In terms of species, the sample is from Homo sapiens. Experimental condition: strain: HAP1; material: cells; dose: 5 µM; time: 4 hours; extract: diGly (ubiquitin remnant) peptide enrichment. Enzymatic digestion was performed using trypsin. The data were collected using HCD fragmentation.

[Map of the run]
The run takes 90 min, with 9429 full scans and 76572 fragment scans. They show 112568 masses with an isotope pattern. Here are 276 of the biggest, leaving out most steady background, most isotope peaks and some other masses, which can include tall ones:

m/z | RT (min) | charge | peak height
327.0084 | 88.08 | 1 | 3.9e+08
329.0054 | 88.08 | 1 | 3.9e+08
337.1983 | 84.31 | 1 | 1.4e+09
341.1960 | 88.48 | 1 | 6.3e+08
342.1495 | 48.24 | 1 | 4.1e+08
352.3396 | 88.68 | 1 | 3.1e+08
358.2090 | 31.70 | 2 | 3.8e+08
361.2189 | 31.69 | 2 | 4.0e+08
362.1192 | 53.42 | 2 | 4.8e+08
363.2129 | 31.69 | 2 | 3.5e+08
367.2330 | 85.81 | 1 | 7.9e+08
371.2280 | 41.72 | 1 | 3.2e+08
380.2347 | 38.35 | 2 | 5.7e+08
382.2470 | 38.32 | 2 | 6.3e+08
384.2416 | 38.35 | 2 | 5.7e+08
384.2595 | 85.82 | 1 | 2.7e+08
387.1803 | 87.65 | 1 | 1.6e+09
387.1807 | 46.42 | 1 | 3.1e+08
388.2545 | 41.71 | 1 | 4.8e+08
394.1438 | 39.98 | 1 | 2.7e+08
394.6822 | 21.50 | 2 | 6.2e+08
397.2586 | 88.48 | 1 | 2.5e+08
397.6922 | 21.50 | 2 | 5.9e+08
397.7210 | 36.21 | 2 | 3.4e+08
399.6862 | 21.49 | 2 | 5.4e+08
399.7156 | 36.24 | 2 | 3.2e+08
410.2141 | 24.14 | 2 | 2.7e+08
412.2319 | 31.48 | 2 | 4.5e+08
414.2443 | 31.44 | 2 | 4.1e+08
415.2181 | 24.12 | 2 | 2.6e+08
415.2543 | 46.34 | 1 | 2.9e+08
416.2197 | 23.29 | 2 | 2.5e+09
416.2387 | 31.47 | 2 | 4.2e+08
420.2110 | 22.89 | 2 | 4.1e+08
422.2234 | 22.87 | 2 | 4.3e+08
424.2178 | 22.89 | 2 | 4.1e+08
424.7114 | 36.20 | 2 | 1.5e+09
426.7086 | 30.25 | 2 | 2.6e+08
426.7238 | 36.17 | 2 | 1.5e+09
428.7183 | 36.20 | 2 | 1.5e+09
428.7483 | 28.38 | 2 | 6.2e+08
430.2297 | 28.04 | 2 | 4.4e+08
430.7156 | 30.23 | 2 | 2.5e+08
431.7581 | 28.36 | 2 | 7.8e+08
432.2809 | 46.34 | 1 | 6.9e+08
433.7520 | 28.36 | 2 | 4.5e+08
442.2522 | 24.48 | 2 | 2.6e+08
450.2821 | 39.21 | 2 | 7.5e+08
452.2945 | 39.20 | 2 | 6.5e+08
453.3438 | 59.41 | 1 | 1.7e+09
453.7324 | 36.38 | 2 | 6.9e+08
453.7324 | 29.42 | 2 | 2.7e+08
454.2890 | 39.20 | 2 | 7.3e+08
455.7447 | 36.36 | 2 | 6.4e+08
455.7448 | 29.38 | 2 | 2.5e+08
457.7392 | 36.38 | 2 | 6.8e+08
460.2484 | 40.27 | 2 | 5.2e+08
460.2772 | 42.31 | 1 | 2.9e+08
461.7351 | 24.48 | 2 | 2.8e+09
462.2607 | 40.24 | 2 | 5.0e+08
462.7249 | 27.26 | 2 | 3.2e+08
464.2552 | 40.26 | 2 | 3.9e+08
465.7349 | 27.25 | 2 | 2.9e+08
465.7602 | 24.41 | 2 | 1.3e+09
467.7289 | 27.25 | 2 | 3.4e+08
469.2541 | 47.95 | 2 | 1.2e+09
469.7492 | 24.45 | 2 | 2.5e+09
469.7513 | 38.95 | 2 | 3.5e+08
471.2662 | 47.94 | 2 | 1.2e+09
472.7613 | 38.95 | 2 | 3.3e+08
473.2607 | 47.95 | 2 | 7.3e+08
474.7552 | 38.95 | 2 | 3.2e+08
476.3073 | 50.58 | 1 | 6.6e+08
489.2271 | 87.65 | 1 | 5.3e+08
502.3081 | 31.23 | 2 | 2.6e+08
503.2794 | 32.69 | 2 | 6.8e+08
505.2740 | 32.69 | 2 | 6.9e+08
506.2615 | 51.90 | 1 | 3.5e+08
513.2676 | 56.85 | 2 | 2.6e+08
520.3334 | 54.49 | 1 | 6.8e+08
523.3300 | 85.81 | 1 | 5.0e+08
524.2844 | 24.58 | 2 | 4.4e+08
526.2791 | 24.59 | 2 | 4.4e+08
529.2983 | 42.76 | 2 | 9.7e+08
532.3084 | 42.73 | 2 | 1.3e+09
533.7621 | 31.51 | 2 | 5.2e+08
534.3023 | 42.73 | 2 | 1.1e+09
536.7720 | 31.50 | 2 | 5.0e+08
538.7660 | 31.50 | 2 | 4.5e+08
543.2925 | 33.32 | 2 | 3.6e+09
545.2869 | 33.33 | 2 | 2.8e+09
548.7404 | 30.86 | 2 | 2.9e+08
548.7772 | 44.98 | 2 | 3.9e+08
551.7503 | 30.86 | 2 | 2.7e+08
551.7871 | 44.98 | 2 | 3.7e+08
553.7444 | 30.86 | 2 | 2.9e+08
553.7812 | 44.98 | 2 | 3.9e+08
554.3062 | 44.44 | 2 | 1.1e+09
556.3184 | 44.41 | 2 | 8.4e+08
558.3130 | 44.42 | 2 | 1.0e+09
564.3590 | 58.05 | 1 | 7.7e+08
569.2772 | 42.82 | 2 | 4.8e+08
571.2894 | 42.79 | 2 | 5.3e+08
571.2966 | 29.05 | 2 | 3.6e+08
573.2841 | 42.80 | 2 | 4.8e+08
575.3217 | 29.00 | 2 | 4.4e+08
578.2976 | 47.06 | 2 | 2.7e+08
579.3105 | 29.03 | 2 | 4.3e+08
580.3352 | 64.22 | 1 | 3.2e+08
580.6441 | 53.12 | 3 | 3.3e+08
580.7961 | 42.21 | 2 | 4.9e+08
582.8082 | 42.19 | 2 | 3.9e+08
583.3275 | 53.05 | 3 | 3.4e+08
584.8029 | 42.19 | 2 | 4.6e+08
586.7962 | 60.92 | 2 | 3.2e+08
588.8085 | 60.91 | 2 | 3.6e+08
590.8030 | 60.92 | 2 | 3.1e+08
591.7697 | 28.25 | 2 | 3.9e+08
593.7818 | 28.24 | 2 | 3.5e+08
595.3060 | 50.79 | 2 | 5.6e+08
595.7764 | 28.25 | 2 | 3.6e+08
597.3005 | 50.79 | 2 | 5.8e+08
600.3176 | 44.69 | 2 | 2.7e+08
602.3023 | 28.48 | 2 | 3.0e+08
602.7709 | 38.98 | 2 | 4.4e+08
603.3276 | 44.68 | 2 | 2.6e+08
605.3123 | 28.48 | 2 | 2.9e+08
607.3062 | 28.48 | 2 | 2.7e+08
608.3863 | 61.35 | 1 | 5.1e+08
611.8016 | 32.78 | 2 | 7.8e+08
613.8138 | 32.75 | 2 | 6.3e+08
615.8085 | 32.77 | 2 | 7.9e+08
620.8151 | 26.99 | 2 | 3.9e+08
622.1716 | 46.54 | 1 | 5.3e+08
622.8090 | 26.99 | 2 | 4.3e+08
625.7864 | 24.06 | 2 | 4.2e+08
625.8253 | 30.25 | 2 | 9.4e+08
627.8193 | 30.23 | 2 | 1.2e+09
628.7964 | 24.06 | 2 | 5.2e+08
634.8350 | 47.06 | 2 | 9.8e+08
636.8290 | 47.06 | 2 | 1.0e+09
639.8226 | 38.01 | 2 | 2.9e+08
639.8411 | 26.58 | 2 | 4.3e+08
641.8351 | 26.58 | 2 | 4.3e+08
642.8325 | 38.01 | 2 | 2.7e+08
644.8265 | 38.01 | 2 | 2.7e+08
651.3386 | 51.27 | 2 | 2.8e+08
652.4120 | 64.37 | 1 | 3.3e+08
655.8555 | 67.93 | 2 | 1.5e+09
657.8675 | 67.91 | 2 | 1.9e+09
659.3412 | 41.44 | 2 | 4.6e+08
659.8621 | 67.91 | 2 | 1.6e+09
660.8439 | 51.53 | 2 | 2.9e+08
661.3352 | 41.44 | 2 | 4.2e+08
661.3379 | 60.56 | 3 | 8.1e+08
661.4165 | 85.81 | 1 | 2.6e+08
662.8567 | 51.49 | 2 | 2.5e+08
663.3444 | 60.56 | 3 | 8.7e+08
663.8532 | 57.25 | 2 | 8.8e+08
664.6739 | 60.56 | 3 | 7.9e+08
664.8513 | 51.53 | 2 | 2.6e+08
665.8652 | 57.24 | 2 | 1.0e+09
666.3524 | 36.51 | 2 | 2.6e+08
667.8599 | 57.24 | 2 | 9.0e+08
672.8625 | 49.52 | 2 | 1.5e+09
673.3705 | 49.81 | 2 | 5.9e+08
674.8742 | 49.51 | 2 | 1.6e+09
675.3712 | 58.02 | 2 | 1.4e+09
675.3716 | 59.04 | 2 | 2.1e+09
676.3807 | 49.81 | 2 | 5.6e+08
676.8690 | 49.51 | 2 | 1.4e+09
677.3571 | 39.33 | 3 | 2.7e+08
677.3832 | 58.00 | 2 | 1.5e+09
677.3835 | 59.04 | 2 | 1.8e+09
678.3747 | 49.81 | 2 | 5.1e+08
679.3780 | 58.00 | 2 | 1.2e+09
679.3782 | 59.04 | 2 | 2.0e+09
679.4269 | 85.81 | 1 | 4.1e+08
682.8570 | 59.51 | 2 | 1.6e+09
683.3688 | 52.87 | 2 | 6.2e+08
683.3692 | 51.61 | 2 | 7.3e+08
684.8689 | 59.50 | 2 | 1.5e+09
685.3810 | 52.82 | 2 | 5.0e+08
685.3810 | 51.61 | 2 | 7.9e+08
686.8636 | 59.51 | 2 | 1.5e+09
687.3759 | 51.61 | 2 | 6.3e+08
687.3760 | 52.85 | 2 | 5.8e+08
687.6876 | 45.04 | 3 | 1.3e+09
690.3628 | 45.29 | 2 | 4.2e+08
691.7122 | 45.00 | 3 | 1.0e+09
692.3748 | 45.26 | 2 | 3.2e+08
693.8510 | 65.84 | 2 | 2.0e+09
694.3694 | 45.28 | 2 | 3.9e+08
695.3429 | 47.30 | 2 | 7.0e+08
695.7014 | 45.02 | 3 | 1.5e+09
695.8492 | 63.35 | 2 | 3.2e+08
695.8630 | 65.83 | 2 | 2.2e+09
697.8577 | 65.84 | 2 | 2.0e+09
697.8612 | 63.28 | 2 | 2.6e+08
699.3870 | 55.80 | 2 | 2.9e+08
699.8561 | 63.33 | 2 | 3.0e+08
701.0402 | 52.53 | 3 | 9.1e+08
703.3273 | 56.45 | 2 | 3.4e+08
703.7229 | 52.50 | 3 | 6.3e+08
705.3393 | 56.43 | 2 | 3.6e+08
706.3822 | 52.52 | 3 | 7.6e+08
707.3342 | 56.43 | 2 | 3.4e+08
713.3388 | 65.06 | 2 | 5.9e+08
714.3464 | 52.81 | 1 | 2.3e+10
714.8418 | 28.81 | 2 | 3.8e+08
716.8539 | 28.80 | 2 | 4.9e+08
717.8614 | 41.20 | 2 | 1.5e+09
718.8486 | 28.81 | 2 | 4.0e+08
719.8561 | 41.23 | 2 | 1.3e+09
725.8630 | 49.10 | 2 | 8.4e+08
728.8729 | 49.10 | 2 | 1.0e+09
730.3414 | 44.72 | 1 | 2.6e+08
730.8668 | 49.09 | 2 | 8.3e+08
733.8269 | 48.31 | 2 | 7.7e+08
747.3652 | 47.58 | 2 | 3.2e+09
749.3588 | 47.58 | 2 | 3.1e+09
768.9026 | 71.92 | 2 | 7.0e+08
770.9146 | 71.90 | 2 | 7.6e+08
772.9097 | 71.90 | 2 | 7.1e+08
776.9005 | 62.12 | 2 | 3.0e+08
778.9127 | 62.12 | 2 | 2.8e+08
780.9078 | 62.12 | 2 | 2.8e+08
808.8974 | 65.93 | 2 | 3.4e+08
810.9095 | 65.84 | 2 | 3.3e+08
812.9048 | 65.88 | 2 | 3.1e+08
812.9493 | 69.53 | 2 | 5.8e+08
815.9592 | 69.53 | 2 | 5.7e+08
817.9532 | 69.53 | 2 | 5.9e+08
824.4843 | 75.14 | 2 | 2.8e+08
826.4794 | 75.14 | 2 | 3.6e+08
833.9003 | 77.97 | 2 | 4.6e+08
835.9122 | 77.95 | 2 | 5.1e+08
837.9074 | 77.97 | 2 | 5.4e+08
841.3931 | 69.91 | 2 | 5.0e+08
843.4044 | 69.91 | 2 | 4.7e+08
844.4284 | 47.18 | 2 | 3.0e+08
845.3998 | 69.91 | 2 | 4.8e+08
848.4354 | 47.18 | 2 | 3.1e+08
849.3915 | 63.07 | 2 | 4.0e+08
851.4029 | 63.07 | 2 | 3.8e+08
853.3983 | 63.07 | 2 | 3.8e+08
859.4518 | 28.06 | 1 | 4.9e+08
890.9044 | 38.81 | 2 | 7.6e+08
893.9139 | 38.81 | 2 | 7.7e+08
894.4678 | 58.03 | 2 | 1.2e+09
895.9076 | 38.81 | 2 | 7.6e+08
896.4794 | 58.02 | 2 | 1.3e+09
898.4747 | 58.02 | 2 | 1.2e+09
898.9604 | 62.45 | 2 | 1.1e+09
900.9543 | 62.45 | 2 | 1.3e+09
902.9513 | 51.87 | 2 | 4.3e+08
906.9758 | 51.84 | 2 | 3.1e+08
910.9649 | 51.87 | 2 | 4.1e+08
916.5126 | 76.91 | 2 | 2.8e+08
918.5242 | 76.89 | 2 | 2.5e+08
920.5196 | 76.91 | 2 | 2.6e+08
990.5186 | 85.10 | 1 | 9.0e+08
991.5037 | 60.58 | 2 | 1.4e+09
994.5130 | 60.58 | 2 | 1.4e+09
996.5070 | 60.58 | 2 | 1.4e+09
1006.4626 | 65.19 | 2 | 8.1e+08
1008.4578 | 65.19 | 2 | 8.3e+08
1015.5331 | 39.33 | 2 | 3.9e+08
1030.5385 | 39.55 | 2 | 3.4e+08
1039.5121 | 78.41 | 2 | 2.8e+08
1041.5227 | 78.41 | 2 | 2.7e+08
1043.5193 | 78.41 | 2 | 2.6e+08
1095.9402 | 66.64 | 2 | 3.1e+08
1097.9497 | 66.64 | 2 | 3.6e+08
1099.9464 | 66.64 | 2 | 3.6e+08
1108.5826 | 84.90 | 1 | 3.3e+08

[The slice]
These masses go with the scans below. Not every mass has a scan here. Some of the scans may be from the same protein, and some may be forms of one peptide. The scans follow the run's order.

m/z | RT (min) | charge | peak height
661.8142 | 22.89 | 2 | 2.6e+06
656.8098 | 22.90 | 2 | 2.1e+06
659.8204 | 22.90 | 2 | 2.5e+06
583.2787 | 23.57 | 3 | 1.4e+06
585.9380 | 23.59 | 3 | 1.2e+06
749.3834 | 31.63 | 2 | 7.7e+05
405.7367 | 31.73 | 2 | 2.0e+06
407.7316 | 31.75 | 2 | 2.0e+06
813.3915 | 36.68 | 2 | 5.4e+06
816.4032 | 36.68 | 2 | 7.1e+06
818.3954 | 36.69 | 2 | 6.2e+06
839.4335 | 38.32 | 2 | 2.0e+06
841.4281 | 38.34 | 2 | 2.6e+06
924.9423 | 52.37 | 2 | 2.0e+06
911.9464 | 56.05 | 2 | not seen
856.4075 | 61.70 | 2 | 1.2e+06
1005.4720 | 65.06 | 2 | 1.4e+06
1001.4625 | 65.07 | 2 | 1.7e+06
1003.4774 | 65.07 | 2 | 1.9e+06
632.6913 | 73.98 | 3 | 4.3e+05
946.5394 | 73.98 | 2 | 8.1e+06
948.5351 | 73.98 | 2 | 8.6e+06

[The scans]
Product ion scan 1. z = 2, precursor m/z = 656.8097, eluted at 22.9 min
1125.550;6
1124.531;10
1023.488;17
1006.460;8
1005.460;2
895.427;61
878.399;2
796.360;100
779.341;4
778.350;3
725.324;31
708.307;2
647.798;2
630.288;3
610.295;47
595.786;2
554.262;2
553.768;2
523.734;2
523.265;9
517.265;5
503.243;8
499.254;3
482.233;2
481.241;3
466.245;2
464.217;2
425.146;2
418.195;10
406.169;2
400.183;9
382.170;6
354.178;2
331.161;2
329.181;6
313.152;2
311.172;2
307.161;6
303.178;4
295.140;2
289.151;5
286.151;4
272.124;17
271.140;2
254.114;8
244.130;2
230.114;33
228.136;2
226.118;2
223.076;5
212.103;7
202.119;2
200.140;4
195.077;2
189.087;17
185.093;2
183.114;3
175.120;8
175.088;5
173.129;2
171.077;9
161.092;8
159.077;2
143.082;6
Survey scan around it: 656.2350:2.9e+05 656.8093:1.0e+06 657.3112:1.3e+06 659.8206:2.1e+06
Identified fragments: y1 (175.12), y2 (303.18), y3 (466.25), y4 (523.27), y5 (610.30), y6 (725.32), y7 (796.36), y8 (895.43), y9 (1023.49), y10 (1124.53), b2 (189.09), b4 (418.20), b5 (517.27), y2-NH3 (286.15), y7-H2O (778.35), y7-NH3 (779.34), y8-NH3 (878.40), y9-NH3 (1006.46), y9-H2O++ (503.24), y10-H2O++ (553.77), y10-NH3++ (554.26), b2-H2O (171.08), b3-H2O (272.12), b4-H2O (400.18), b5-H2O (499.25), a2 (161.09), internal QV-CO (200.14), internal TQ-CO (202.12), internal TQ-H2O (212.10), internal QV (228.14), internal TQ (230.11), internal TQV-H2O (311.17), internal TTQ-H2O (313.15), internal TQV (329.18), internal TTQ (331.16)
Candidate: STTQVADSGYQR, probability 99%
Protein: Exocyst complex component 4 (EXOC4, Q96A65)

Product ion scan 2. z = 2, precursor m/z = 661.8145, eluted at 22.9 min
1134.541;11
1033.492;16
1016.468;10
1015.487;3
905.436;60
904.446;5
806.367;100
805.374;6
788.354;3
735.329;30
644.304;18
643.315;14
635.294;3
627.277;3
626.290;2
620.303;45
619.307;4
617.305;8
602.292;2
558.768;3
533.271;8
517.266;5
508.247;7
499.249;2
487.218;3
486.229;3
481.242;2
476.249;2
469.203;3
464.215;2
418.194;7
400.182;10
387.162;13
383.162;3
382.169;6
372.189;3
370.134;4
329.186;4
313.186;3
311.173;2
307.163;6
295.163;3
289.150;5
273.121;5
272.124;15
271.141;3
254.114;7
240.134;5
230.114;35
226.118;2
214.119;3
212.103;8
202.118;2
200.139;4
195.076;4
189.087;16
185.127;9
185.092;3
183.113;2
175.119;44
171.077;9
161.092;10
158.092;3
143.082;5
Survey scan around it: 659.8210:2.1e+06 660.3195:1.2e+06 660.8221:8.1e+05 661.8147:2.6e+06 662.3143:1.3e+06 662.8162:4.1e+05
Relative to scan 1, the neutral mass is about 10.01 Da heavier. The peaks in common include scan 1's b2, b4 and b5. Moved by the same mass: scan 1's y1 to 185.13, y2 to 313.19, y3 to 476.25, y4 to 533.27, y5 to 620.30.
Identified fragments: y1 (185.13), y2 (313.19), y3 (476.25), y4 (533.27), y5 (620.30), y6 (735.33), y7 (806.37), y8 (905.44), y9 (1033.49), y10 (1134.54), b2 (189.09), b4 (418.19), b5 (517.27), y5-H2O (602.29), y7-H2O (788.35), y9-H2O (1015.49), y9-NH3 (1016.47), y9-H2O++ (508.25), y10-H2O++ (558.77), b2-H2O (171.08), b3-H2O (272.12), b4-H2O (400.18), b5-H2O (499.25), a2 (161.09), internal TQ-CO (202.12), internal TQ-H2O (212.10), internal TQ (230.11)
Candidate: STTQVADSGYQR[Label:13C(6)15N(4)], probability 99%
Protein: Exocyst complex component 4 (EXOC4, Q96A65)

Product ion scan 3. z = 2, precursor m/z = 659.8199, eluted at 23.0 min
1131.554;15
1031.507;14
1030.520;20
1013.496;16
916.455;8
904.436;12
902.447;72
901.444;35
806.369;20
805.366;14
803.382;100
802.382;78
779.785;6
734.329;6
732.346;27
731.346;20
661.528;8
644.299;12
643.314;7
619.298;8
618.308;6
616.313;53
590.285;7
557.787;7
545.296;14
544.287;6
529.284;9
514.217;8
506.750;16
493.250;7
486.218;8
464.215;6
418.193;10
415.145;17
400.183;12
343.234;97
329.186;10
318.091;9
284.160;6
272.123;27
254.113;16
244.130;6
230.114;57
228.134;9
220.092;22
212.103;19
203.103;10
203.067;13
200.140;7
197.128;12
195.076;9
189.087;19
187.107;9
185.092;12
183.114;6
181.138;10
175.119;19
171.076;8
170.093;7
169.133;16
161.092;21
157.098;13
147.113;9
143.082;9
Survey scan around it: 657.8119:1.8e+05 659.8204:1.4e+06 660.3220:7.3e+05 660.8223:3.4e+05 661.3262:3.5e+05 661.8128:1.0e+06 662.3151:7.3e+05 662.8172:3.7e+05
Compared with scan 1, this peptide measures about 6.02 Da heavier. Shared peaks include scan 1's b2 and b4. Moved by the same mass: scan 1's y1 to 181.14, y4 to 529.28, y5 to 616.31, y6 to 731.35, y7 to 802.38.
Identified fragments: y1 (181.14), y4 (529.28), y5 (616.31), y6 (731.35), y7 (802.38), y8 (901.44), b2 (189.09), b4 (418.19), y9-NH3++ (506.75), b2-H2O (171.08), b3-H2O (272.12), b4-H2O (400.18), a2 (161.09)
Candidate: STTQVADSGYQR[Label:13C(6)], probability 99%
Protein: Exocyst complex component 4 (EXOC4, Q96A65)

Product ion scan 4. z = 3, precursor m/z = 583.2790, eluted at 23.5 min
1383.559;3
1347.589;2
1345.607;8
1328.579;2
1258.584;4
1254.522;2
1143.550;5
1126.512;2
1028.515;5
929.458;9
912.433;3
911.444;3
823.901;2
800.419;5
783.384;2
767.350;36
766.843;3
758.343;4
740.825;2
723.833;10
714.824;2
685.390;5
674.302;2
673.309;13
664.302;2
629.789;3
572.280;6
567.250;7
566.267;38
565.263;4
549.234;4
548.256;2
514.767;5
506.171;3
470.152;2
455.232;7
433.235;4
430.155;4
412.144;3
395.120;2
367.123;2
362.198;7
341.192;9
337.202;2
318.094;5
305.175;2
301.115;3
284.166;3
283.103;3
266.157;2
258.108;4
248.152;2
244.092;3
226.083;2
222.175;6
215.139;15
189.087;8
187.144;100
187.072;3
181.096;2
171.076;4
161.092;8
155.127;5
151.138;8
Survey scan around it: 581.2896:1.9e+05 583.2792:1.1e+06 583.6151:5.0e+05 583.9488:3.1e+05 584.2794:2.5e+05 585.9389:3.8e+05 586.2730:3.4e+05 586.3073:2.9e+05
Identified fragments: y1 (151.14), y5 (685.39), y6 (800.42), y7 (929.46), y8 (1028.52), y8++ (514.77), y9 (1143.55), y9++ (572.28), y10 (1258.58), y10++ (629.79), y11 (1345.61), y11++ (673.31), y12++ (723.83), y13++ (767.35), y14++ (823.90), b2 (215.14), y6-NH3 (783.38), y7-H2O (911.44), y7-NH3 (912.43), y11-NH3 (1328.58), y11-H2O++ (664.30), y12-H2O++ (714.82), y13-H2O++ (758.34), a2 (187.14), internal ST-CO (161.09), internal ST-H2O (171.08), internal ST (189.09), internal EN-H2O (226.08), internal EN (244.09), internal SDD (318.09)
Candidate: TLSTSDDVEDR[Label:13C(6)]ENEK[Label:2H(4)], probability 99%
Protein: Exocyst complex component 4 (EXOC4, Q96A65)

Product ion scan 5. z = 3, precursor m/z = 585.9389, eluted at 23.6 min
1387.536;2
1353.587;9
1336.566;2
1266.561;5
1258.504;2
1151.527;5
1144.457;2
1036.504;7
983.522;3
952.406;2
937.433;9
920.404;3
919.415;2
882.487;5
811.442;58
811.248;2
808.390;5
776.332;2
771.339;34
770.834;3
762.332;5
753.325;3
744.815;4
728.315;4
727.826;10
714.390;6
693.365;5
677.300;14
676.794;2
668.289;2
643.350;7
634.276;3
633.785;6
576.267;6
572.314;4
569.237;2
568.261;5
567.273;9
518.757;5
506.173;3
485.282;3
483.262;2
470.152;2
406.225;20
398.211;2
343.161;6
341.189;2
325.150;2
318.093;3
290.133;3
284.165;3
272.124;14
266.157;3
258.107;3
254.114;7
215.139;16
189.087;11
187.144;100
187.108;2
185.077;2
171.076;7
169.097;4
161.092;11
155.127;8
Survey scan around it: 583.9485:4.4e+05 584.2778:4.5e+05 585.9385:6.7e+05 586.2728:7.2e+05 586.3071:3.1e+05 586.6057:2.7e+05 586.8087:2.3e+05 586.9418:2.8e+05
Relative to scan 4, the neutral mass is about 7.98 Da heavier. Recurring here: that scan's b2. Shifted by that mass, divided by the ion's charge: scan 4's y5 to 693.37, y6 to 808.39, y7 to 937.43, y8 to 1036.50, y8++ to 518.76.
Identified fragments: y1 (155.13), y2 (284.17), y3 (398.21), y5 (693.37), y6 (808.39), y7 (937.43), y8 (1036.50), y8++ (518.76), y9 (1151.53), y9++ (576.27), y10 (1266.56), y10++ (633.79), y11 (1353.59), y11++ (677.30), y12++ (727.83), y13++ (771.34), b2 (215.14), y2-H2O (266.16), y7-H2O (919.42), y7-NH3 (920.40), y9-H2O++ (567.27), y11-NH3 (1336.57), y11-H2O++ (668.29), y13-H2O++ (762.33), b13-NH3++ (728.32), a2 (187.14), internal ST-CO (161.09), internal ST-H2O (171.08), internal ST (189.09), internal SDD (318.09)
Candidate: TLSTSDDVEDR[Label:13C(6)15N(4)]ENEK[Label:13C(6)15N(2)], probability 99%
Protein: Exocyst complex component 4 (EXOC4, Q96A65)

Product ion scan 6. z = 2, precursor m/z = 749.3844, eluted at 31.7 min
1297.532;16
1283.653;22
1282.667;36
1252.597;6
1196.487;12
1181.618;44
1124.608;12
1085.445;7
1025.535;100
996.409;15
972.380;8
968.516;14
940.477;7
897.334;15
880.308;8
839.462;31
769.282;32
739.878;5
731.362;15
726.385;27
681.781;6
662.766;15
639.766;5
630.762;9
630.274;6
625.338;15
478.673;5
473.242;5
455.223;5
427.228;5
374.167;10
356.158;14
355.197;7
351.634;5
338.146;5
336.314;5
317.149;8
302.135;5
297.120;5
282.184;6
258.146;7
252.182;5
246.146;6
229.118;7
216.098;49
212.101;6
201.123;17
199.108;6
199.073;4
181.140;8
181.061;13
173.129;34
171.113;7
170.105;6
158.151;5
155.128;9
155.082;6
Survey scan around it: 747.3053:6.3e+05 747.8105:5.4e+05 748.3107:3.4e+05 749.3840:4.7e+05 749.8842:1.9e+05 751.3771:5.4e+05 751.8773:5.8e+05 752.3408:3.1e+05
Identified fragments: y1 (181.14), y2 (282.18), y5 (625.34), y6 (726.39), y7 (839.46), y8 (968.52), y9 (1025.54), y10 (1124.61), y11 (1181.62), y12 (1282.67), b2 (216.10), b3 (317.15), b4 (374.17), b5 (473.24), b2-NH3 (199.07), b4-H2O (356.16), b5-H2O (455.22), internal TGV (258.15)
Candidate: SQTGVGELTTQNTR[Label:13C(6)], probability 99%
Protein: Exocyst complex component 4 (EXOC4, Q96A65)

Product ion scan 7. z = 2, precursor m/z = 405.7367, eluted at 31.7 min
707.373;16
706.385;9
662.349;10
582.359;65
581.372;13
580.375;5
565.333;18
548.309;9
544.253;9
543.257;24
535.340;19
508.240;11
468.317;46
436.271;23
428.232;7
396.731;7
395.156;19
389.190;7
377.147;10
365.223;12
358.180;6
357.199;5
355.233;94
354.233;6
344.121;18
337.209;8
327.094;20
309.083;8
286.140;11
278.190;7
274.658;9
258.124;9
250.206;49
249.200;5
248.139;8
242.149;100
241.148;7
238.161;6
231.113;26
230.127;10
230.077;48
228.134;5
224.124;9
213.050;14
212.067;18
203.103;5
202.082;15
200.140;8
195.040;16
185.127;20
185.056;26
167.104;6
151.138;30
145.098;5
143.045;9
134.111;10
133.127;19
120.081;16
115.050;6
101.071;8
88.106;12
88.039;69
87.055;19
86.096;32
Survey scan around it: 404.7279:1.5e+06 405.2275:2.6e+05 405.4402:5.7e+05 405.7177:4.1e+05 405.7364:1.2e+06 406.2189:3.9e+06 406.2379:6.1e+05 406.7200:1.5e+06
Identified fragments: y1 (151.14), y2 (250.21), y4 (436.27), y5 (535.34), y1-H2O (133.13), y1-NH3 (134.11), b2-H2O (258.12), b3-H2O (357.20), b3-NH3 (358.18), b4-H2O (428.23), b5-H2O (543.26), a1 (101.07), a2 (248.14), parent-H2O++ (396.73), imm(D) (88.04), imm(F) (120.08)
Candidate: QFVADVK[Label:2H(4)], probability 99%
Protein: Protein SGT1 homolog (SUGT1, Q9Y2Z0)

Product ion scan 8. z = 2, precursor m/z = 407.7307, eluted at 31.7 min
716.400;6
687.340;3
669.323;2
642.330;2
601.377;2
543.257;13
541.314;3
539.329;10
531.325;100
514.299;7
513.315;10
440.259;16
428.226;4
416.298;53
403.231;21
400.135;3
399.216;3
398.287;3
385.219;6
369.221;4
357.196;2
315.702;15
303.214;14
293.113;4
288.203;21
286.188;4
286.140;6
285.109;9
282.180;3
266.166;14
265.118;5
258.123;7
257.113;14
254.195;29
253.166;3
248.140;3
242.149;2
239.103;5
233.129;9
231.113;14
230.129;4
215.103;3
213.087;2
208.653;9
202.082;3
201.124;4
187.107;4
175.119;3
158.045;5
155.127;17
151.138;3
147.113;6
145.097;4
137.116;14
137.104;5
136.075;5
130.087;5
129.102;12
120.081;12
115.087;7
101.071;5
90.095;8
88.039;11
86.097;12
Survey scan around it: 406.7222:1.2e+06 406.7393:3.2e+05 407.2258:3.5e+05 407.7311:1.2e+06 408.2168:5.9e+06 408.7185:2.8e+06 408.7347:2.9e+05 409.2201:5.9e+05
Compared with scan 7, this peptide measures about 3.99 Da heavier. Moved by the same mass: that scan's y1 to 155.13, y2 to 254.20, y4 to 440.26, y5 to 539.33.
Identified fragments: y1 (155.13), y2 (254.20), y3 (369.22), y4 (440.26), y5 (539.33), y1-H2O (137.12), b2-H2O (258.12), b3-H2O (357.20), b4-H2O (428.23), b5-H2O (543.26), b6-H2O (642.33), a1 (101.07), a2 (248.14), parent-NH3++ (399.22), internal VAD (286.14), imm(D) (88.04), imm(F) (120.08)
Candidate: QFVADVK[Label:13C(6)15N(2)], probability 99%
Protein: Protein SGT1 homolog (SUGT1, Q9Y2Z0)

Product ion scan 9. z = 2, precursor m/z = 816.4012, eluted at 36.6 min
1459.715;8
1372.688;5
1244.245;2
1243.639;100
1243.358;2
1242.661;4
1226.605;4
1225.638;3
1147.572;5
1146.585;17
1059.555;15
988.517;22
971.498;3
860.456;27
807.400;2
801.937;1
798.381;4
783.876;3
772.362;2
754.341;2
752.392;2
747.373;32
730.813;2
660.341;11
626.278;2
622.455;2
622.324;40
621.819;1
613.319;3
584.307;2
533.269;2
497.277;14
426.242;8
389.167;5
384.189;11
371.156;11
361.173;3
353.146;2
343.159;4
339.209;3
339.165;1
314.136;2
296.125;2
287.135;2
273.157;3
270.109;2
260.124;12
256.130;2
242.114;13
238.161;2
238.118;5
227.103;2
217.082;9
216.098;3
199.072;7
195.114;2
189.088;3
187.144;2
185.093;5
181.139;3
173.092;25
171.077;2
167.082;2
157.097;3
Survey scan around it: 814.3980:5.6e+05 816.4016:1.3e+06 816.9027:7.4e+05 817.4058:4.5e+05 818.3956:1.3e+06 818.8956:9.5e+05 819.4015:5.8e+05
Identified fragments: y1 (181.14), y2 (238.16), y3 (339.21), y4 (426.24), y5 (497.28), y6 (660.34), y7 (747.37), y8 (860.46), y9 (988.52), y10 (1059.56), y11 (1146.59), y12 (1243.64), y12++ (622.32), y13 (1372.69), y14 (1459.72), b2 (173.09), b3 (260.12), b4 (389.17), y9-NH3 (971.50), y12-H2O (1225.64), y12-NH3 (1226.61), y12-H2O++ (613.32), b3-H2O (242.11), b4-H2O (371.16), b7-H2O (626.28), b8-H2O (754.34), a4 (361.17), parent-H2O++ (807.40), internal PS-CO (157.10), internal PS-H2O (167.08), internal ST-H2O (171.08), internal PS (185.09), internal ST (189.09), internal SE-H2O (199.07), internal SE (217.08), internal EP (227.10), internal PSA-H2O (238.12), internal PSA (256.13), internal SAQ (287.14), internal SEP-H2O (296.13), internal SEP (314.14), internal PSAQ (384.19), internal PSAQLS (584.31)
Candidate: TASEPSAQLSYASTGR[Label:13C(6)], probability 99%
Protein: Exocyst complex component 4 (EXOC4, Q96A65)

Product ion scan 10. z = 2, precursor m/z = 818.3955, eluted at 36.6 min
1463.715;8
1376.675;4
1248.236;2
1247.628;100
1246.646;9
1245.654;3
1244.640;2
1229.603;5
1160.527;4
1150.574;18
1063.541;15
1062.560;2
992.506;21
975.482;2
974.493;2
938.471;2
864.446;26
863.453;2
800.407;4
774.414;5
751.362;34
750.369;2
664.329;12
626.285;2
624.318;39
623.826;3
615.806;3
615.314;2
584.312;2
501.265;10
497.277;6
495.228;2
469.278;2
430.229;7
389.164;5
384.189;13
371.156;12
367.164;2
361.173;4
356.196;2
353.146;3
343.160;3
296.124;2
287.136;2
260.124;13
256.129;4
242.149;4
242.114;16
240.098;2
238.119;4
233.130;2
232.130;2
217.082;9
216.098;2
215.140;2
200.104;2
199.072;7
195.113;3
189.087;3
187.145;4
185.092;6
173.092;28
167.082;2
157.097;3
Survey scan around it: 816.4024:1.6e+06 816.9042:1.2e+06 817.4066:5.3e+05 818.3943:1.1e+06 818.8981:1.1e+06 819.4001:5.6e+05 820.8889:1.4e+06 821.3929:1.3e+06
Relative to scan 9, the neutral mass is about 3.99 Da heavier. The peaks in common include scan 9's b2, b3 and b4. Moved by the same mass: scan 9's y2 to 242.15, y4 to 430.23, y5 to 501.27, y6 to 664.33, y7 to 751.36.
Identified fragments: y2 (242.15), y4 (430.23), y5 (501.27), y6 (664.33), y7 (751.36), y8 (864.45), y9 (992.51), y10 (1063.54), y11 (1150.57), y12 (1247.63), y12++ (624.32), y13 (1376.68), y14 (1463.72), b2 (173.09), b3 (260.12), b4 (389.16), y9-H2O (974.49), y9-NH3 (975.48), y12-H2O++ (615.31), y12-NH3++ (615.81), b3-H2O (242.11), b4-H2O (371.16), b7-H2O (626.29), a3 (232.13), a4 (361.17), internal PS-CO (157.10), internal PS-H2O (167.08), internal PS (185.09), internal ST (189.09), internal SE-H2O (199.07), internal AQ (200.10), internal SE (217.08), internal PSA-H2O (238.12), internal PSA (256.13), internal SAQ (287.14), internal PSAQ (384.19)
Candidate: TASEPSAQLSYASTGR[Label:13C(6)15N(4)], probability 99%
Protein: Exocyst complex component 4 (EXOC4, Q96A65)

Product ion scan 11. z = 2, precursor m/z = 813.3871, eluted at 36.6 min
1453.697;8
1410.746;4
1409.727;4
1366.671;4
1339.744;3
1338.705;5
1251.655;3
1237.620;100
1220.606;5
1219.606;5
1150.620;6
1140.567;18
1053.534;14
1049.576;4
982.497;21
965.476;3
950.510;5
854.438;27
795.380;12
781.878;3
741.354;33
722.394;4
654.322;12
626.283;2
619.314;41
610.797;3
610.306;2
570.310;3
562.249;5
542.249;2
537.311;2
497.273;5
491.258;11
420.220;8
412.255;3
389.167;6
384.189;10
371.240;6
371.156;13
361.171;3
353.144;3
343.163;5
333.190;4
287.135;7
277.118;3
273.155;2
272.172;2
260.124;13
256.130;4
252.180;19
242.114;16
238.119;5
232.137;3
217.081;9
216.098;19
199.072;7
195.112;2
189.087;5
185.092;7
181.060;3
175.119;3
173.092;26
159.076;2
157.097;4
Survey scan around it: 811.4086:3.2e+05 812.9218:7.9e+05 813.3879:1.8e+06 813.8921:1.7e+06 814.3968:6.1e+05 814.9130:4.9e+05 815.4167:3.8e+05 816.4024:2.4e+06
Compared with scan 9, this peptide measures about 6.03 Da lighter. Recurring here: that scan's b2, b3 and b4. Moved by the same mass: that scan's y3 to 333.19, y4 to 420.22, y5 to 491.26, y6 to 654.32, y7 to 741.35.
Identified fragments: y1 (175.12), y3 (333.19), y4 (420.22), y5 (491.26), y6 (654.32), y7 (741.35), y8 (854.44), y9 (982.50), y10 (1053.53), y11 (1140.57), y12 (1237.62), y12++ (619.31), y13 (1366.67), y14 (1453.70), b2 (173.09), b3 (260.12), b4 (389.17), y9-NH3 (965.48), y12-H2O (1219.61), y12-H2O++ (610.31), y12-NH3++ (610.80), b3-H2O (242.11), b4-H2O (371.16), b7-H2O (626.28), a4 (361.17), internal PS-CO (157.10), internal AS (159.08), internal PS (185.09), internal ST (189.09), internal SE-H2O (199.07), internal SE (217.08), internal PSA-H2O (238.12), internal PSA (256.13), internal SAQ (287.14), internal PSAQ (384.19), internal PSAQL (497.27), y12-H2O isotope (1220.61)
Candidate: TASEPSAQLSYASTGR, probability 90%
Protein: Exocyst complex component 4 (EXOC4, Q96A65)

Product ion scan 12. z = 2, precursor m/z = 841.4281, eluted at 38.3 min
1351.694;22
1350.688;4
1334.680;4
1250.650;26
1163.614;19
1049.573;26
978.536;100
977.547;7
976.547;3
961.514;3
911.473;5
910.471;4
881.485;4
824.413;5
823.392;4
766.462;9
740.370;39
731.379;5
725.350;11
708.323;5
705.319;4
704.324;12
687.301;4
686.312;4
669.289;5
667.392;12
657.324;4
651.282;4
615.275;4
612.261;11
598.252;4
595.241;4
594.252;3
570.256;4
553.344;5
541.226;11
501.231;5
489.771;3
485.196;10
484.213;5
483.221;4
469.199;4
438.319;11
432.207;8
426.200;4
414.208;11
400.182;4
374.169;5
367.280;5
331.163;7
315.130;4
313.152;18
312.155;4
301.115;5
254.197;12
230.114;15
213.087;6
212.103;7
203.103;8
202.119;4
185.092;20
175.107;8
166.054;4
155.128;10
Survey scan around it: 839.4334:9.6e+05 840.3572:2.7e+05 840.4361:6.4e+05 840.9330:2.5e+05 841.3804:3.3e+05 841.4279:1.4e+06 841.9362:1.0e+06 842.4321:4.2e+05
Identified fragments: y1 (155.13), y2 (254.20), y3 (367.28), y4 (438.32), y5 (553.34), y6 (667.39), y7 (766.46), y8 (881.49), y9 (978.54), y9++ (489.77), y10 (1049.57), y11 (1163.61), y12 (1250.65), y13 (1351.69), b2 (203.10), b3 (331.16), b4 (432.21), b7 (704.32), y9-NH3 (961.51), y13-NH3 (1334.68), y14-H2O++ (731.38), b2-H2O (185.09), b3-H2O (313.15), b5-H2O (501.23), b6-H2O (615.28), b7-H2O (686.31), b7-NH3 (687.30), a2 (175.11), internal TQ-CO (202.12), internal TQ-H2O (212.10), internal PD (213.09), internal TQ (230.11), internal NDA (301.12), internal PDV (312.16), internal TSNA (374.17), internal VNDA (400.18), internal PDVN (426.20), internal PDVND (541.23), internal PDVNDA (612.26)
Candidate: TTQTSNAPDVNDAIVK[Label:13C(6)15N(2)], probability 99%
Protein: Bridge-like lipid transfer protein family member 3B (BLTP3B, A0JNW5)

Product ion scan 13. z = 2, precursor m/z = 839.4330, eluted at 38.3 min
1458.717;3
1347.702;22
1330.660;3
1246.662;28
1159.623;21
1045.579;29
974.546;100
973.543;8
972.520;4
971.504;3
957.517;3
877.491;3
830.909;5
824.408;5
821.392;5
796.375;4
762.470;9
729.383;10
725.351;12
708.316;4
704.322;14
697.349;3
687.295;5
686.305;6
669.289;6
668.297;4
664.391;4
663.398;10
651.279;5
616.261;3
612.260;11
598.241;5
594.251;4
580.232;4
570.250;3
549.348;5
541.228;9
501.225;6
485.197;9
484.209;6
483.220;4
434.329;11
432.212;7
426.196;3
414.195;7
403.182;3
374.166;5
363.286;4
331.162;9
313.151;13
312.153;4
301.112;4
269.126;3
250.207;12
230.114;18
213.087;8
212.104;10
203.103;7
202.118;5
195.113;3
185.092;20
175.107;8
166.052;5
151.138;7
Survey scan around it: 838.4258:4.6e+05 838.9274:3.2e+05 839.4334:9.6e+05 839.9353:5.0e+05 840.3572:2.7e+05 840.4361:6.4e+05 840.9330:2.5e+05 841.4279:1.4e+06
Relative to scan 12, the neutral mass is about 3.99 Da lighter. Recurring here: that scan's b2, b3, b4 and b7. Shifted by that mass: that scan's y1 to 151.14, y2 to 250.21, y3 to 363.29, y4 to 434.33, y5 to 549.35.
Identified fragments: y1 (151.14), y2 (250.21), y3 (363.29), y4 (434.33), y5 (549.35), y6 (663.40), y7 (762.47), y8 (877.49), y9 (974.55), y10 (1045.58), y11 (1159.62), y12 (1246.66), y13 (1347.70), b2 (203.10), b3 (331.16), b4 (432.21), b7 (704.32), y9-NH3 (957.52), y13-NH3 (1330.66), y14-NH3 (1458.72), y14-H2O++ (729.38), b2-H2O (185.09), b3-H2O (313.15), b4-H2O (414.20), b5-H2O (501.23), b6-NH3 (616.26), b7-H2O (686.31), b7-NH3 (687.30), a2 (175.11), parent-NH3++ (830.91), internal TQ-CO (202.12), internal TQ-H2O (212.10), internal PD (213.09), internal TQ (230.11), internal NDA (301.11), internal PDV (312.15), internal TSNA (374.17), internal PDVN (426.20), internal PDVND (541.23), internal PDVNDA (612.26)
Candidate: TTQTSNAPDVNDAIVK[Label:2H(4)], probability 99%
Protein: Bridge-like lipid transfer protein family member 3B (BLTP3B, A0JNW5)

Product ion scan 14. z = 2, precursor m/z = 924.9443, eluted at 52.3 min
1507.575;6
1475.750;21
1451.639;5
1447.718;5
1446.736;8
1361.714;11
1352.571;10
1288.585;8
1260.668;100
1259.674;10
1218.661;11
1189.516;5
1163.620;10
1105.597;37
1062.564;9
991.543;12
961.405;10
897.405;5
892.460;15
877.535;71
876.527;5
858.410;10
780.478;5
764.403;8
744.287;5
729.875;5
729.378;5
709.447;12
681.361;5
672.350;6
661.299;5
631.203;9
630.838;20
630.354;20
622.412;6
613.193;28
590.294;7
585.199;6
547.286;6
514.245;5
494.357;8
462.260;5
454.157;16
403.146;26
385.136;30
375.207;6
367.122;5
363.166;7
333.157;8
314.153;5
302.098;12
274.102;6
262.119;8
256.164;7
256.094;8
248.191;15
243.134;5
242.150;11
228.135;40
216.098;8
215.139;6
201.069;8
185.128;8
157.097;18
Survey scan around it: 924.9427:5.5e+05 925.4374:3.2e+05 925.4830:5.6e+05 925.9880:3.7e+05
Identified fragments: y1 (185.13), y6 (661.30), y9 (961.41), y11 (1189.52), y12 (1352.57), y13 (1451.64), b2 (157.10), y9-CH4SO (897.41), y12-CH4SO (1288.59)
Candidate: GVIQVYDLGQDGQGM[Oxidation]SR[Label:13C(6)15N(4)], probability 75%; alternatively none of these, probability 25%
Protein: Nuclear pore complex protein Nup155 (NUP155, O75694), if the peptide is right

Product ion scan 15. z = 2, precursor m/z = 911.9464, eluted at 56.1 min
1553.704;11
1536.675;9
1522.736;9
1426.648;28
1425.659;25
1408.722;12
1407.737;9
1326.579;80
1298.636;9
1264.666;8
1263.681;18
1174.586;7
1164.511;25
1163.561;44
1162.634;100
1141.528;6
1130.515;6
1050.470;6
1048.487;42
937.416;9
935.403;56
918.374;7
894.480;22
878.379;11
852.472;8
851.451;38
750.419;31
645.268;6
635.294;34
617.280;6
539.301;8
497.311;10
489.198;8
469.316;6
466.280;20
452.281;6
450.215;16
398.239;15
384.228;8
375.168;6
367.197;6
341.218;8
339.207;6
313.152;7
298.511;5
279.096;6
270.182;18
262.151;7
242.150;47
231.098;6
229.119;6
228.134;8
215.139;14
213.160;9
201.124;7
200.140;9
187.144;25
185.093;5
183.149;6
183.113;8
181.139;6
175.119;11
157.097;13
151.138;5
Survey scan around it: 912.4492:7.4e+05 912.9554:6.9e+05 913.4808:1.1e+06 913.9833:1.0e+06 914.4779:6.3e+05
Identified fragments: y1 (175.12), y2 (262.15), y4 (450.22), y6 (635.29), y8 (878.38), y9 (935.40), y10 (1048.49), y12 (1326.58), y13 (1425.66), y14 (1553.70), b2 (157.10), b3 (270.18), b4 (398.24), b5 (497.31), y6-H2O (617.28), y9-NH3 (918.37), y14-NH3 (1536.68), a5 (469.32), internal VIQ (341.22)
Candidate: GVIQVYDLGQDGQGMSR, probability 99%
Protein: Nuclear pore complex protein Nup155 (NUP155, O75694)

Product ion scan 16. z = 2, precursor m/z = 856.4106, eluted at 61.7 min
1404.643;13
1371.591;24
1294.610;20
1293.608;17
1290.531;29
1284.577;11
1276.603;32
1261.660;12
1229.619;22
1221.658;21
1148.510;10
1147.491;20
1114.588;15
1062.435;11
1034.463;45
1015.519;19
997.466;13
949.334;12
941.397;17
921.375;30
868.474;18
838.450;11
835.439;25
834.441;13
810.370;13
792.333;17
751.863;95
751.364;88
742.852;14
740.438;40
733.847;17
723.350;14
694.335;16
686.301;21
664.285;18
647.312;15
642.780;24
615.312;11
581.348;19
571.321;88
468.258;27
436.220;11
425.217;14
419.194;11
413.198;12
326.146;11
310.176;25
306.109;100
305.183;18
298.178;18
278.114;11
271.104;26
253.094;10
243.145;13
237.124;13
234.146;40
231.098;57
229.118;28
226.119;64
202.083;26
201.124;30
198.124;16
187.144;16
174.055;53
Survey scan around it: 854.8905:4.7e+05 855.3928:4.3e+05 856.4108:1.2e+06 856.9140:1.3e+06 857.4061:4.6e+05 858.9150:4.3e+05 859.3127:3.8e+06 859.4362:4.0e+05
Identified fragments: y2 (234.15), y3 (305.18), y5 (664.29), y6 (792.33), y7 (921.38), y8 (1034.46), y10 (1404.64), y11++ (751.36), b4 (436.22), b9 (1276.60), y11-NH3++ (742.85), b4-NH3 (419.19), internal PQK[+114.0429] (468.26), y11++ isotope (751.86)
Candidate: [-17.0265]-QVPQK[+114.0429]LEQC[+125.0477]MASK, probability 90%
Protein: Exocyst complex component 4 (EXOC4, Q96A65)

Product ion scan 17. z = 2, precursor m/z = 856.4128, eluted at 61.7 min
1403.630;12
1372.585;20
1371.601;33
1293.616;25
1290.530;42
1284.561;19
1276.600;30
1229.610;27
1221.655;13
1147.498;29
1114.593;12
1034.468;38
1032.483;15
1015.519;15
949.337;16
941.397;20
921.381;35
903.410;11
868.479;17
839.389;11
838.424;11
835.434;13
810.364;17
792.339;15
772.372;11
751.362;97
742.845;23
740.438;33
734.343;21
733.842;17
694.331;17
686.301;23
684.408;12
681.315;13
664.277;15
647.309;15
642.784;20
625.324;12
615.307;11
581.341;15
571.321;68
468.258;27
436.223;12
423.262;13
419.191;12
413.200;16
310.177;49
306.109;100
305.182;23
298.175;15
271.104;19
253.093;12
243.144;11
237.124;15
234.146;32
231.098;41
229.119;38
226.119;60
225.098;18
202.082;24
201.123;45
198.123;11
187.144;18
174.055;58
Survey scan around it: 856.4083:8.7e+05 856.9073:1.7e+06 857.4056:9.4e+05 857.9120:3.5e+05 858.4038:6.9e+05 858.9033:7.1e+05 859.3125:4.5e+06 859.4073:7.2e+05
Same precursor as scan 16 and at about the same time. Shared peaks include that scan's b9, y2, y3, y5, y6, y7, y8 and y11++.
Identified fragments: y2 (234.15), y3 (305.18), y5 (664.28), y6 (792.34), y7 (921.38), y8 (1034.47), y11++ (751.36), b4 (436.22), b9 (1276.60), y11-NH3++ (742.85), b4-NH3 (419.19), internal PQK[+114.0429] (468.26), internal PQK[+114.0429]L (581.34)
Candidate: [-17.0265]-QVPQK[+114.0429]LEQC[+125.0477]MASK, probability 90%
Protein: Exocyst complex component 4 (EXOC4, Q96A65)
Looks chimeric with: DLISHDEMFSDIYK (2+), giving b2 (229.12), y2 (310.18), y3 (423.26), y5 (625.32), b7 (810.36), y9 (1147.50), y10 (1284.56), b11 (1290.53)

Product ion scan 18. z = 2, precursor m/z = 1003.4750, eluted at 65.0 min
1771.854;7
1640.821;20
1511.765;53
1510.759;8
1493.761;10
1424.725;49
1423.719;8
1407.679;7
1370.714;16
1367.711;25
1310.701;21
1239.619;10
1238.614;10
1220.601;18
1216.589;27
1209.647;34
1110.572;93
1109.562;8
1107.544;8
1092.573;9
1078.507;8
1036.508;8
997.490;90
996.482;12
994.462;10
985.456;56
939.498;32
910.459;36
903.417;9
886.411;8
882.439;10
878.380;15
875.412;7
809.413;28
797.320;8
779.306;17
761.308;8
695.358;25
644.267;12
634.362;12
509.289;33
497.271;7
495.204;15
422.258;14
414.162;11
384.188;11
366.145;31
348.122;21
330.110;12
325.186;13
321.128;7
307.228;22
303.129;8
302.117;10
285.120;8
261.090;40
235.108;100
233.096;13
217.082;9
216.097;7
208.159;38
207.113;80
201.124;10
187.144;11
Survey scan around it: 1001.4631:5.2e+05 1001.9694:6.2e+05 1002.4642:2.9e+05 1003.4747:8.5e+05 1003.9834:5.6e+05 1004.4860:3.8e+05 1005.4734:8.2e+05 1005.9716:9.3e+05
Identified fragments: y2 (208.16), y3 (307.23), y4 (422.26), y5 (509.29), y6 (695.36), y7 (809.41), y8 (910.46), y9 (997.49), y10 (1110.57), y11 (1209.65), y12 (1310.70), y13 (1367.71), y14 (1424.73), y15 (1511.77), y16 (1640.82), y17 (1771.85), y17++ (886.41), b2 (235.11), b3 (366.15), b8 (797.32), y10-H2O (1092.57), y14-NH3 (1407.68), y15-H2O (1493.76), b8-H2O (779.31), b9-H2O (878.38), b11-H2O (1078.51), a2 (207.11), parent-H2O++ (994.46), internal TV (201.12), internal TN (216.10), internal ES (217.08), internal ME-CO (233.10), internal ME (261.09), internal STN-H2O (285.12), internal STN (303.13), internal MES-H2O (330.11), internal MES (348.12)
Candidate: SFMESGGTVLSTNWSDVGK[Label:2H(4)], probability 99%
Protein: Protein SGT1 homolog (SUGT1, Q9Y2Z0)

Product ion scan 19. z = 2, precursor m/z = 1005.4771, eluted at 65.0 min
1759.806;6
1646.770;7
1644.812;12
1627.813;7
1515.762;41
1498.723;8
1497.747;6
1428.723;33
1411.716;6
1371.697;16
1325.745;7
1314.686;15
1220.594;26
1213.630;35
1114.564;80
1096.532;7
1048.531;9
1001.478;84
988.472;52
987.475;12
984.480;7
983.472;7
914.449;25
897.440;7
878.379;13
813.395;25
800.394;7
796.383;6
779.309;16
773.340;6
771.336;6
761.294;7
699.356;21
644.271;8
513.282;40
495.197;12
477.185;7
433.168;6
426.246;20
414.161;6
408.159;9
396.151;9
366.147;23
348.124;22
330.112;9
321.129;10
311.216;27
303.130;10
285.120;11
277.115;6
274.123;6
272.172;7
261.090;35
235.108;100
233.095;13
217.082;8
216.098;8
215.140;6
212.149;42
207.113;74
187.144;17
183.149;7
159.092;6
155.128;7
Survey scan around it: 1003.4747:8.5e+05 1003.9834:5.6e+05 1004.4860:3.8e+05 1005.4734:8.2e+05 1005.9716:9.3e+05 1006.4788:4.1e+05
Relative to scan 18, this peptide measures about 4.00 Da heavier. Shared peaks include that scan's b2 and b3. Shifted by that mass: scan 18's y5 to 513.28, y6 to 699.36, y8 to 914.45, y9 to 1001.48, y10 to 1114.56.
Identified fragments: y1 (155.13), y2 (212.15), y3 (311.22), y4 (426.25), y5 (513.28), y6 (699.36), y7 (813.40), y8 (914.45), y9 (1001.48), y10 (1114.56), y11 (1213.63), y12 (1314.69), y13 (1371.70), y14 (1428.72), y15 (1515.76), y16 (1644.81), b2 (235.11), b3 (366.15), b4 (495.20), y7-NH3 (796.38), y9-H2O (983.47), y10-H2O (1096.53), y14-NH3 (1411.72), y15-H2O (1497.75), y15-NH3 (1498.72), b4-H2O (477.19), b8-H2O (779.31), b9-H2O (878.38), a2 (207.11), internal TN (216.10), internal ES (217.08), internal ME-CO (233.10), internal ME (261.09), internal STN-H2O (285.12), internal STN (303.13), internal MES-H2O (330.11), internal MES (348.12), internal FME (408.16), imm(W) (159.09), y9-H2O isotope (984.48)
Candidate: SFMESGGTVLSTNWSDVGK[Label:13C(6)15N(2)], probability 99%
Protein: Protein SGT1 homolog (SUGT1, Q9Y2Z0)

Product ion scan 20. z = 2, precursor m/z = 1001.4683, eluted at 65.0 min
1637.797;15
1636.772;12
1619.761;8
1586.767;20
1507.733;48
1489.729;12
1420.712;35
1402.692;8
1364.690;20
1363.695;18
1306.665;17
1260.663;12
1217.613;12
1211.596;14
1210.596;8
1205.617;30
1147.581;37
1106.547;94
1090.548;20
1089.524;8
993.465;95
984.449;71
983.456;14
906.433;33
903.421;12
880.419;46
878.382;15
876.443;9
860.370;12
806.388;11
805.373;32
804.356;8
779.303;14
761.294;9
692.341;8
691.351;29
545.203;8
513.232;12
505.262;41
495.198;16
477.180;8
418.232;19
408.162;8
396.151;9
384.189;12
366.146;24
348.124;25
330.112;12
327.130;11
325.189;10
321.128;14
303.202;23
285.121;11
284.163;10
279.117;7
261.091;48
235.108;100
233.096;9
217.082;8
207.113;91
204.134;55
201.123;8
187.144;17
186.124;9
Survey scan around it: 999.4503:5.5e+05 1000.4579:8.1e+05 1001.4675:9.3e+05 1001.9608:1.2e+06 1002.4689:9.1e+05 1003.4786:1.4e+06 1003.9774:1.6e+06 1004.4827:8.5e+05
Compared with scan 18, the neutral mass is about 4.01 Da lighter. The peaks in common include that scan's b2 and b3. Moved by the same mass: that scan's y5 to 505.26, y6 to 691.35, y8 to 906.43, y9 to 993.47, y10 to 1106.55.
Identified fragments: y2 (204.13), y3 (303.20), y4 (418.23), y5 (505.26), y6 (691.35), y7 (805.37), y8 (906.43), y9 (993.47), y10 (1106.55), y11 (1205.62), y12 (1306.67), y13 (1363.70), y14 (1420.71), y15 (1507.73), y16 (1636.77), b2 (235.11), b3 (366.15), b4 (495.20), y2-H2O (186.12), y10-NH3 (1089.52), y14-H2O (1402.69), y15-H2O (1489.73), y16-NH3 (1619.76), b4-H2O (477.18), b8-H2O (779.30), b9-H2O (878.38), a2 (207.11), internal TV (201.12), internal ES (217.08), internal ME-CO (233.10), internal ME (261.09), internal FM (279.12), internal MES-H2O (330.11), internal MES (348.12), internal FME (408.16), y13 isotope (1364.69)
Candidate: SFMESGGTVLSTNWSDVGK, probability 99%
Protein: Protein SGT1 homolog (SUGT1, Q9Y2Z0)

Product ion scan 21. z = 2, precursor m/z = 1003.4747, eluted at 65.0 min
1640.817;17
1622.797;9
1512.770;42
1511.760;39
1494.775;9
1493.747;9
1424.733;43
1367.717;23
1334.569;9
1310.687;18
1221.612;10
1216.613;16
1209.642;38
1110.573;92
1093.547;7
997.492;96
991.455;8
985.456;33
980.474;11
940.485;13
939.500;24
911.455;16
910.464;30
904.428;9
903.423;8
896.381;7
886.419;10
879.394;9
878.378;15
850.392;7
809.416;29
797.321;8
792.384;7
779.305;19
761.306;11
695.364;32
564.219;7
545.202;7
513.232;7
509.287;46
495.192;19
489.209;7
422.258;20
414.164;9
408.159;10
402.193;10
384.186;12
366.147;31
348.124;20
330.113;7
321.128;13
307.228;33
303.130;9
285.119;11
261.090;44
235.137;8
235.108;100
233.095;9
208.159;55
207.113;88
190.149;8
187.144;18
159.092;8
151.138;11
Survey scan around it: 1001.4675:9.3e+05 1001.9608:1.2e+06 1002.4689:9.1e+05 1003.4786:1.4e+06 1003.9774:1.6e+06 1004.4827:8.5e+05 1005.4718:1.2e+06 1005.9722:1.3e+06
The same precursor as scan 18 and at about the same time. The peaks in common include that scan's y10, y11, y12, y13, y14, y15, y16 and y17++.
Identified fragments: y1 (151.14), y2 (208.16), y3 (307.23), y4 (422.26), y5 (509.29), y6 (695.36), y7 (809.42), y8 (910.46), y9 (997.49), y10 (1110.57), y11 (1209.64), y12 (1310.69), y13 (1367.72), y14 (1424.73), y15 (1511.76), y16 (1640.82), y17++ (886.42), b2 (235.11), b3 (366.15), b4 (495.19), b8 (797.32), b9 (896.38), y2-H2O (190.15), y7-NH3 (792.38), y9-NH3 (980.47), y10-NH3 (1093.55), y15-H2O (1493.75), y16-H2O (1622.80), b5-H2O (564.22), b8-H2O (779.31), b9-H2O (878.38), b10-H2O (991.46), a2 (207.11), internal ME-CO (233.10), internal ME (261.09), internal STN-H2O (285.12), internal STN (303.13), internal MES-H2O (330.11), internal MES (348.12), internal FME (408.16), internal STNW (489.21), imm(W) (159.09), y15 isotope (1512.77)
Candidate: SFMESGGTVLSTNWSDVGK[Label:2H(4)], probability 99%
Protein: Protein SGT1 homolog (SUGT1, Q9Y2Z0)

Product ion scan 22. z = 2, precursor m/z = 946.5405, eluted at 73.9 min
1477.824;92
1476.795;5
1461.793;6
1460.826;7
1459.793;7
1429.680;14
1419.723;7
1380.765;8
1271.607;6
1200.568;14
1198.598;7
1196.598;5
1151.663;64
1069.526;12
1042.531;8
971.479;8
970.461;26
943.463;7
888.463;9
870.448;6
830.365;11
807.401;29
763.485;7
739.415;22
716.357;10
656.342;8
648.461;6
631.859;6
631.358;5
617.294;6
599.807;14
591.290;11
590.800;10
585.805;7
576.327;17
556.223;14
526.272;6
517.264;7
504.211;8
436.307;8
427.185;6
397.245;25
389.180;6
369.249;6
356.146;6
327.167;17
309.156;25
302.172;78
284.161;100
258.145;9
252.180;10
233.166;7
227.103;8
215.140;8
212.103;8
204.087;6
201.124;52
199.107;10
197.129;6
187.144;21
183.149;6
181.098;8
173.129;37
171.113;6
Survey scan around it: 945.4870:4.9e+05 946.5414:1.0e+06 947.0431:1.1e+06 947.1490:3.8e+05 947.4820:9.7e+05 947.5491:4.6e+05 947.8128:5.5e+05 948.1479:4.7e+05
Identified fragments: y4 (436.31), y6 (648.46), y7 (763.49), y10 (1151.66), y12 (1380.77), y13 (1477.82), y13++ (739.42), b2 (201.12), b3 (302.17), y11-H2O++ (631.36), b3-H2O (284.16), b4-H2O (397.25), a2 (173.13), internal PT-CO (171.11), internal PT-H2O (181.10), internal TI-CO (187.14), internal TI-H2O (197.13), internal PT (199.11), internal TI (215.14), internal PTQ-H2O (309.16), internal PTQ (327.17), internal QPY (389.18), internal PYQD (504.21), internal PYQDI (617.29), y11-H2O++ isotope (631.86)
Candidate: TVTIPTQPYQDIVTALK[Label:2H(4)], probability 99%
Protein: Wings apart-like protein homolog (WAPL, Q7Z5K2)

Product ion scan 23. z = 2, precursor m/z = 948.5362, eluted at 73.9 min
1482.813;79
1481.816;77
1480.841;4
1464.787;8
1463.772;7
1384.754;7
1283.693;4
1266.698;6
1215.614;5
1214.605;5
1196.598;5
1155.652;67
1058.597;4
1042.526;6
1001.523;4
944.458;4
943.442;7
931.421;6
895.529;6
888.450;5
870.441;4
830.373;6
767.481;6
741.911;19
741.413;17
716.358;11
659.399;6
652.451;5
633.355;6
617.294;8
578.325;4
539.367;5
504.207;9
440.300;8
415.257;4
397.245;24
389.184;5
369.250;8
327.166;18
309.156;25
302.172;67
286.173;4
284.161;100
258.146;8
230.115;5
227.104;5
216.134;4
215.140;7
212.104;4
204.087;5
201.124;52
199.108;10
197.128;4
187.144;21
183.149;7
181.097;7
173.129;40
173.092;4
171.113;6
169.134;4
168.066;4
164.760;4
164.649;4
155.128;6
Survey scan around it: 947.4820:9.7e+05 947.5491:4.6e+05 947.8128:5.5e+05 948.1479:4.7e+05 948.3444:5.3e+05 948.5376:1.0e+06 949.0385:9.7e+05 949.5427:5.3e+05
Relative to scan 22, this peptide measures about 3.99 Da heavier. The peaks in common include scan 22's b2 and b3. Moved by the same mass: scan 22's y4 to 440.30, y6 to 652.45, y7 to 767.48, y10 to 1155.65, y12 to 1384.75.
Identified fragments: y1 (155.13), y4 (440.30), y5 (539.37), y6 (652.45), y7 (767.48), y8 (895.53), y9 (1058.60), y10 (1155.65), y10++ (578.33), y11 (1283.69), y12 (1384.75), y13 (1481.82), b2 (201.12), b3 (302.17), b4 (415.26), b7 (741.41), b9 (1001.52), y11-NH3 (1266.70), y11-H2O++ (633.36), y13-H2O (1463.77), y13-NH3 (1464.79), b3-H2O (284.16), b4-H2O (397.25), a2 (173.13), internal PT-CO (171.11), internal TA (173.09), internal PT-H2O (181.10), internal TI-CO (187.14), internal TI-H2O (197.13), internal PT (199.11), internal TQ-H2O (212.10), internal TI (215.14), internal TQ (230.12), internal PTQ-H2O (309.16), internal PTQ (327.17), internal QPY (389.18), internal PYQD (504.21), internal PYQDI (617.29), internal PYQDIV (716.36), y13 isotope (1482.81)
Candidate: TVTIPTQPYQDIVTALK[Label:13C(6)15N(2)], probability 99%
Protein: Wings apart-like protein homolog (WAPL, Q7Z5K2)

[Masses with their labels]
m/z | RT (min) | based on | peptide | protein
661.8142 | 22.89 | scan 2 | STTQVADSGYQR[Label:13C(6)15N(4)] | EXOC4
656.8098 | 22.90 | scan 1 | STTQVADSGYQR | EXOC4
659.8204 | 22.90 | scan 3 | STTQVADSGYQR[Label:13C(6)] | EXOC4
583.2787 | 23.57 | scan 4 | TLSTSDDVEDR[Label:13C(6)]ENEK[Label:2H(4)] | EXOC4
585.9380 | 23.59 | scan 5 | TLSTSDDVEDR[Label:13C(6)15N(4)]ENEK[Label:13C(6)15N(2)] | EXOC4
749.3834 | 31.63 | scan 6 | SQTGVGELTTQNTR[Label:13C(6)] | EXOC4
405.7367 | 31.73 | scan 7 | QFVADVK[Label:2H(4)] | SUGT1
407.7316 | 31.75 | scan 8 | QFVADVK[Label:13C(6)15N(2)] | SUGT1
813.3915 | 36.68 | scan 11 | TASEPSAQLSYASTGR | EXOC4
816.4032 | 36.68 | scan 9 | TASEPSAQLSYASTGR[Label:13C(6)] | EXOC4
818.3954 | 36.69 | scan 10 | TASEPSAQLSYASTGR[Label:13C(6)15N(4)] | EXOC4
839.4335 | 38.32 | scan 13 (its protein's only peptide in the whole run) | TTQTSNAPDVNDAIVK[Label:2H(4)] | BLTP3B (rests on one peptide)
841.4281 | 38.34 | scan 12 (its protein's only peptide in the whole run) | TTQTSNAPDVNDAIVK[Label:13C(6)15N(2)] | BLTP3B (rests on one peptide)
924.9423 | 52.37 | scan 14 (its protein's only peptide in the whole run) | GVIQVYDLGQDGQGM[Oxidation]SR[Label:13C(6)15N(4)] (uncertain) | NUP155, if the peptide is right (rests on one peptide)
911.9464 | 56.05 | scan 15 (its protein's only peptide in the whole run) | GVIQVYDLGQDGQGMSR | NUP155 (rests on one peptide)
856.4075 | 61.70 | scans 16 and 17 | [-17.0265]-QVPQK[+114.0429]LEQC[+125.0477]MASK | EXOC4
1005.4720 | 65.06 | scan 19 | SFMESGGTVLSTNWSDVGK[Label:13C(6)15N(2)] | SUGT1
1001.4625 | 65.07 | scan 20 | SFMESGGTVLSTNWSDVGK | SUGT1
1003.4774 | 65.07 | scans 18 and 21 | SFMESGGTVLSTNWSDVGK[Label:2H(4)] | SUGT1
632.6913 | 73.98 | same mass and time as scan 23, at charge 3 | TVTIPTQPYQDIVTALK[Label:13C(6)15N(2)] | WAPL
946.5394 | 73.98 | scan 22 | TVTIPTQPYQDIVTALK[Label:2H(4)] | WAPL
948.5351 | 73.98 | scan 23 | TVTIPTQPYQDIVTALK[Label:13C(6)15N(2)] | WAPL

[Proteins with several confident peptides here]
- Scans 1, 2, 3, 4, 5, 6, 9, 10, 11, 16 and 17: 5 peptides of Exocyst complex component 4 (EXOC4, Q96A65). These scans cover residues 30-44, 136-148, 314-325, 408-423 and 935-948 of its 974 residues.
- Scans 7, 8, 18, 19, 20 and 21: 2 peptides of Protein SGT1 homolog (SUGT1, Q9Y2Z0). These scans cover residues 268-274 and 331-349 of its 365 residues.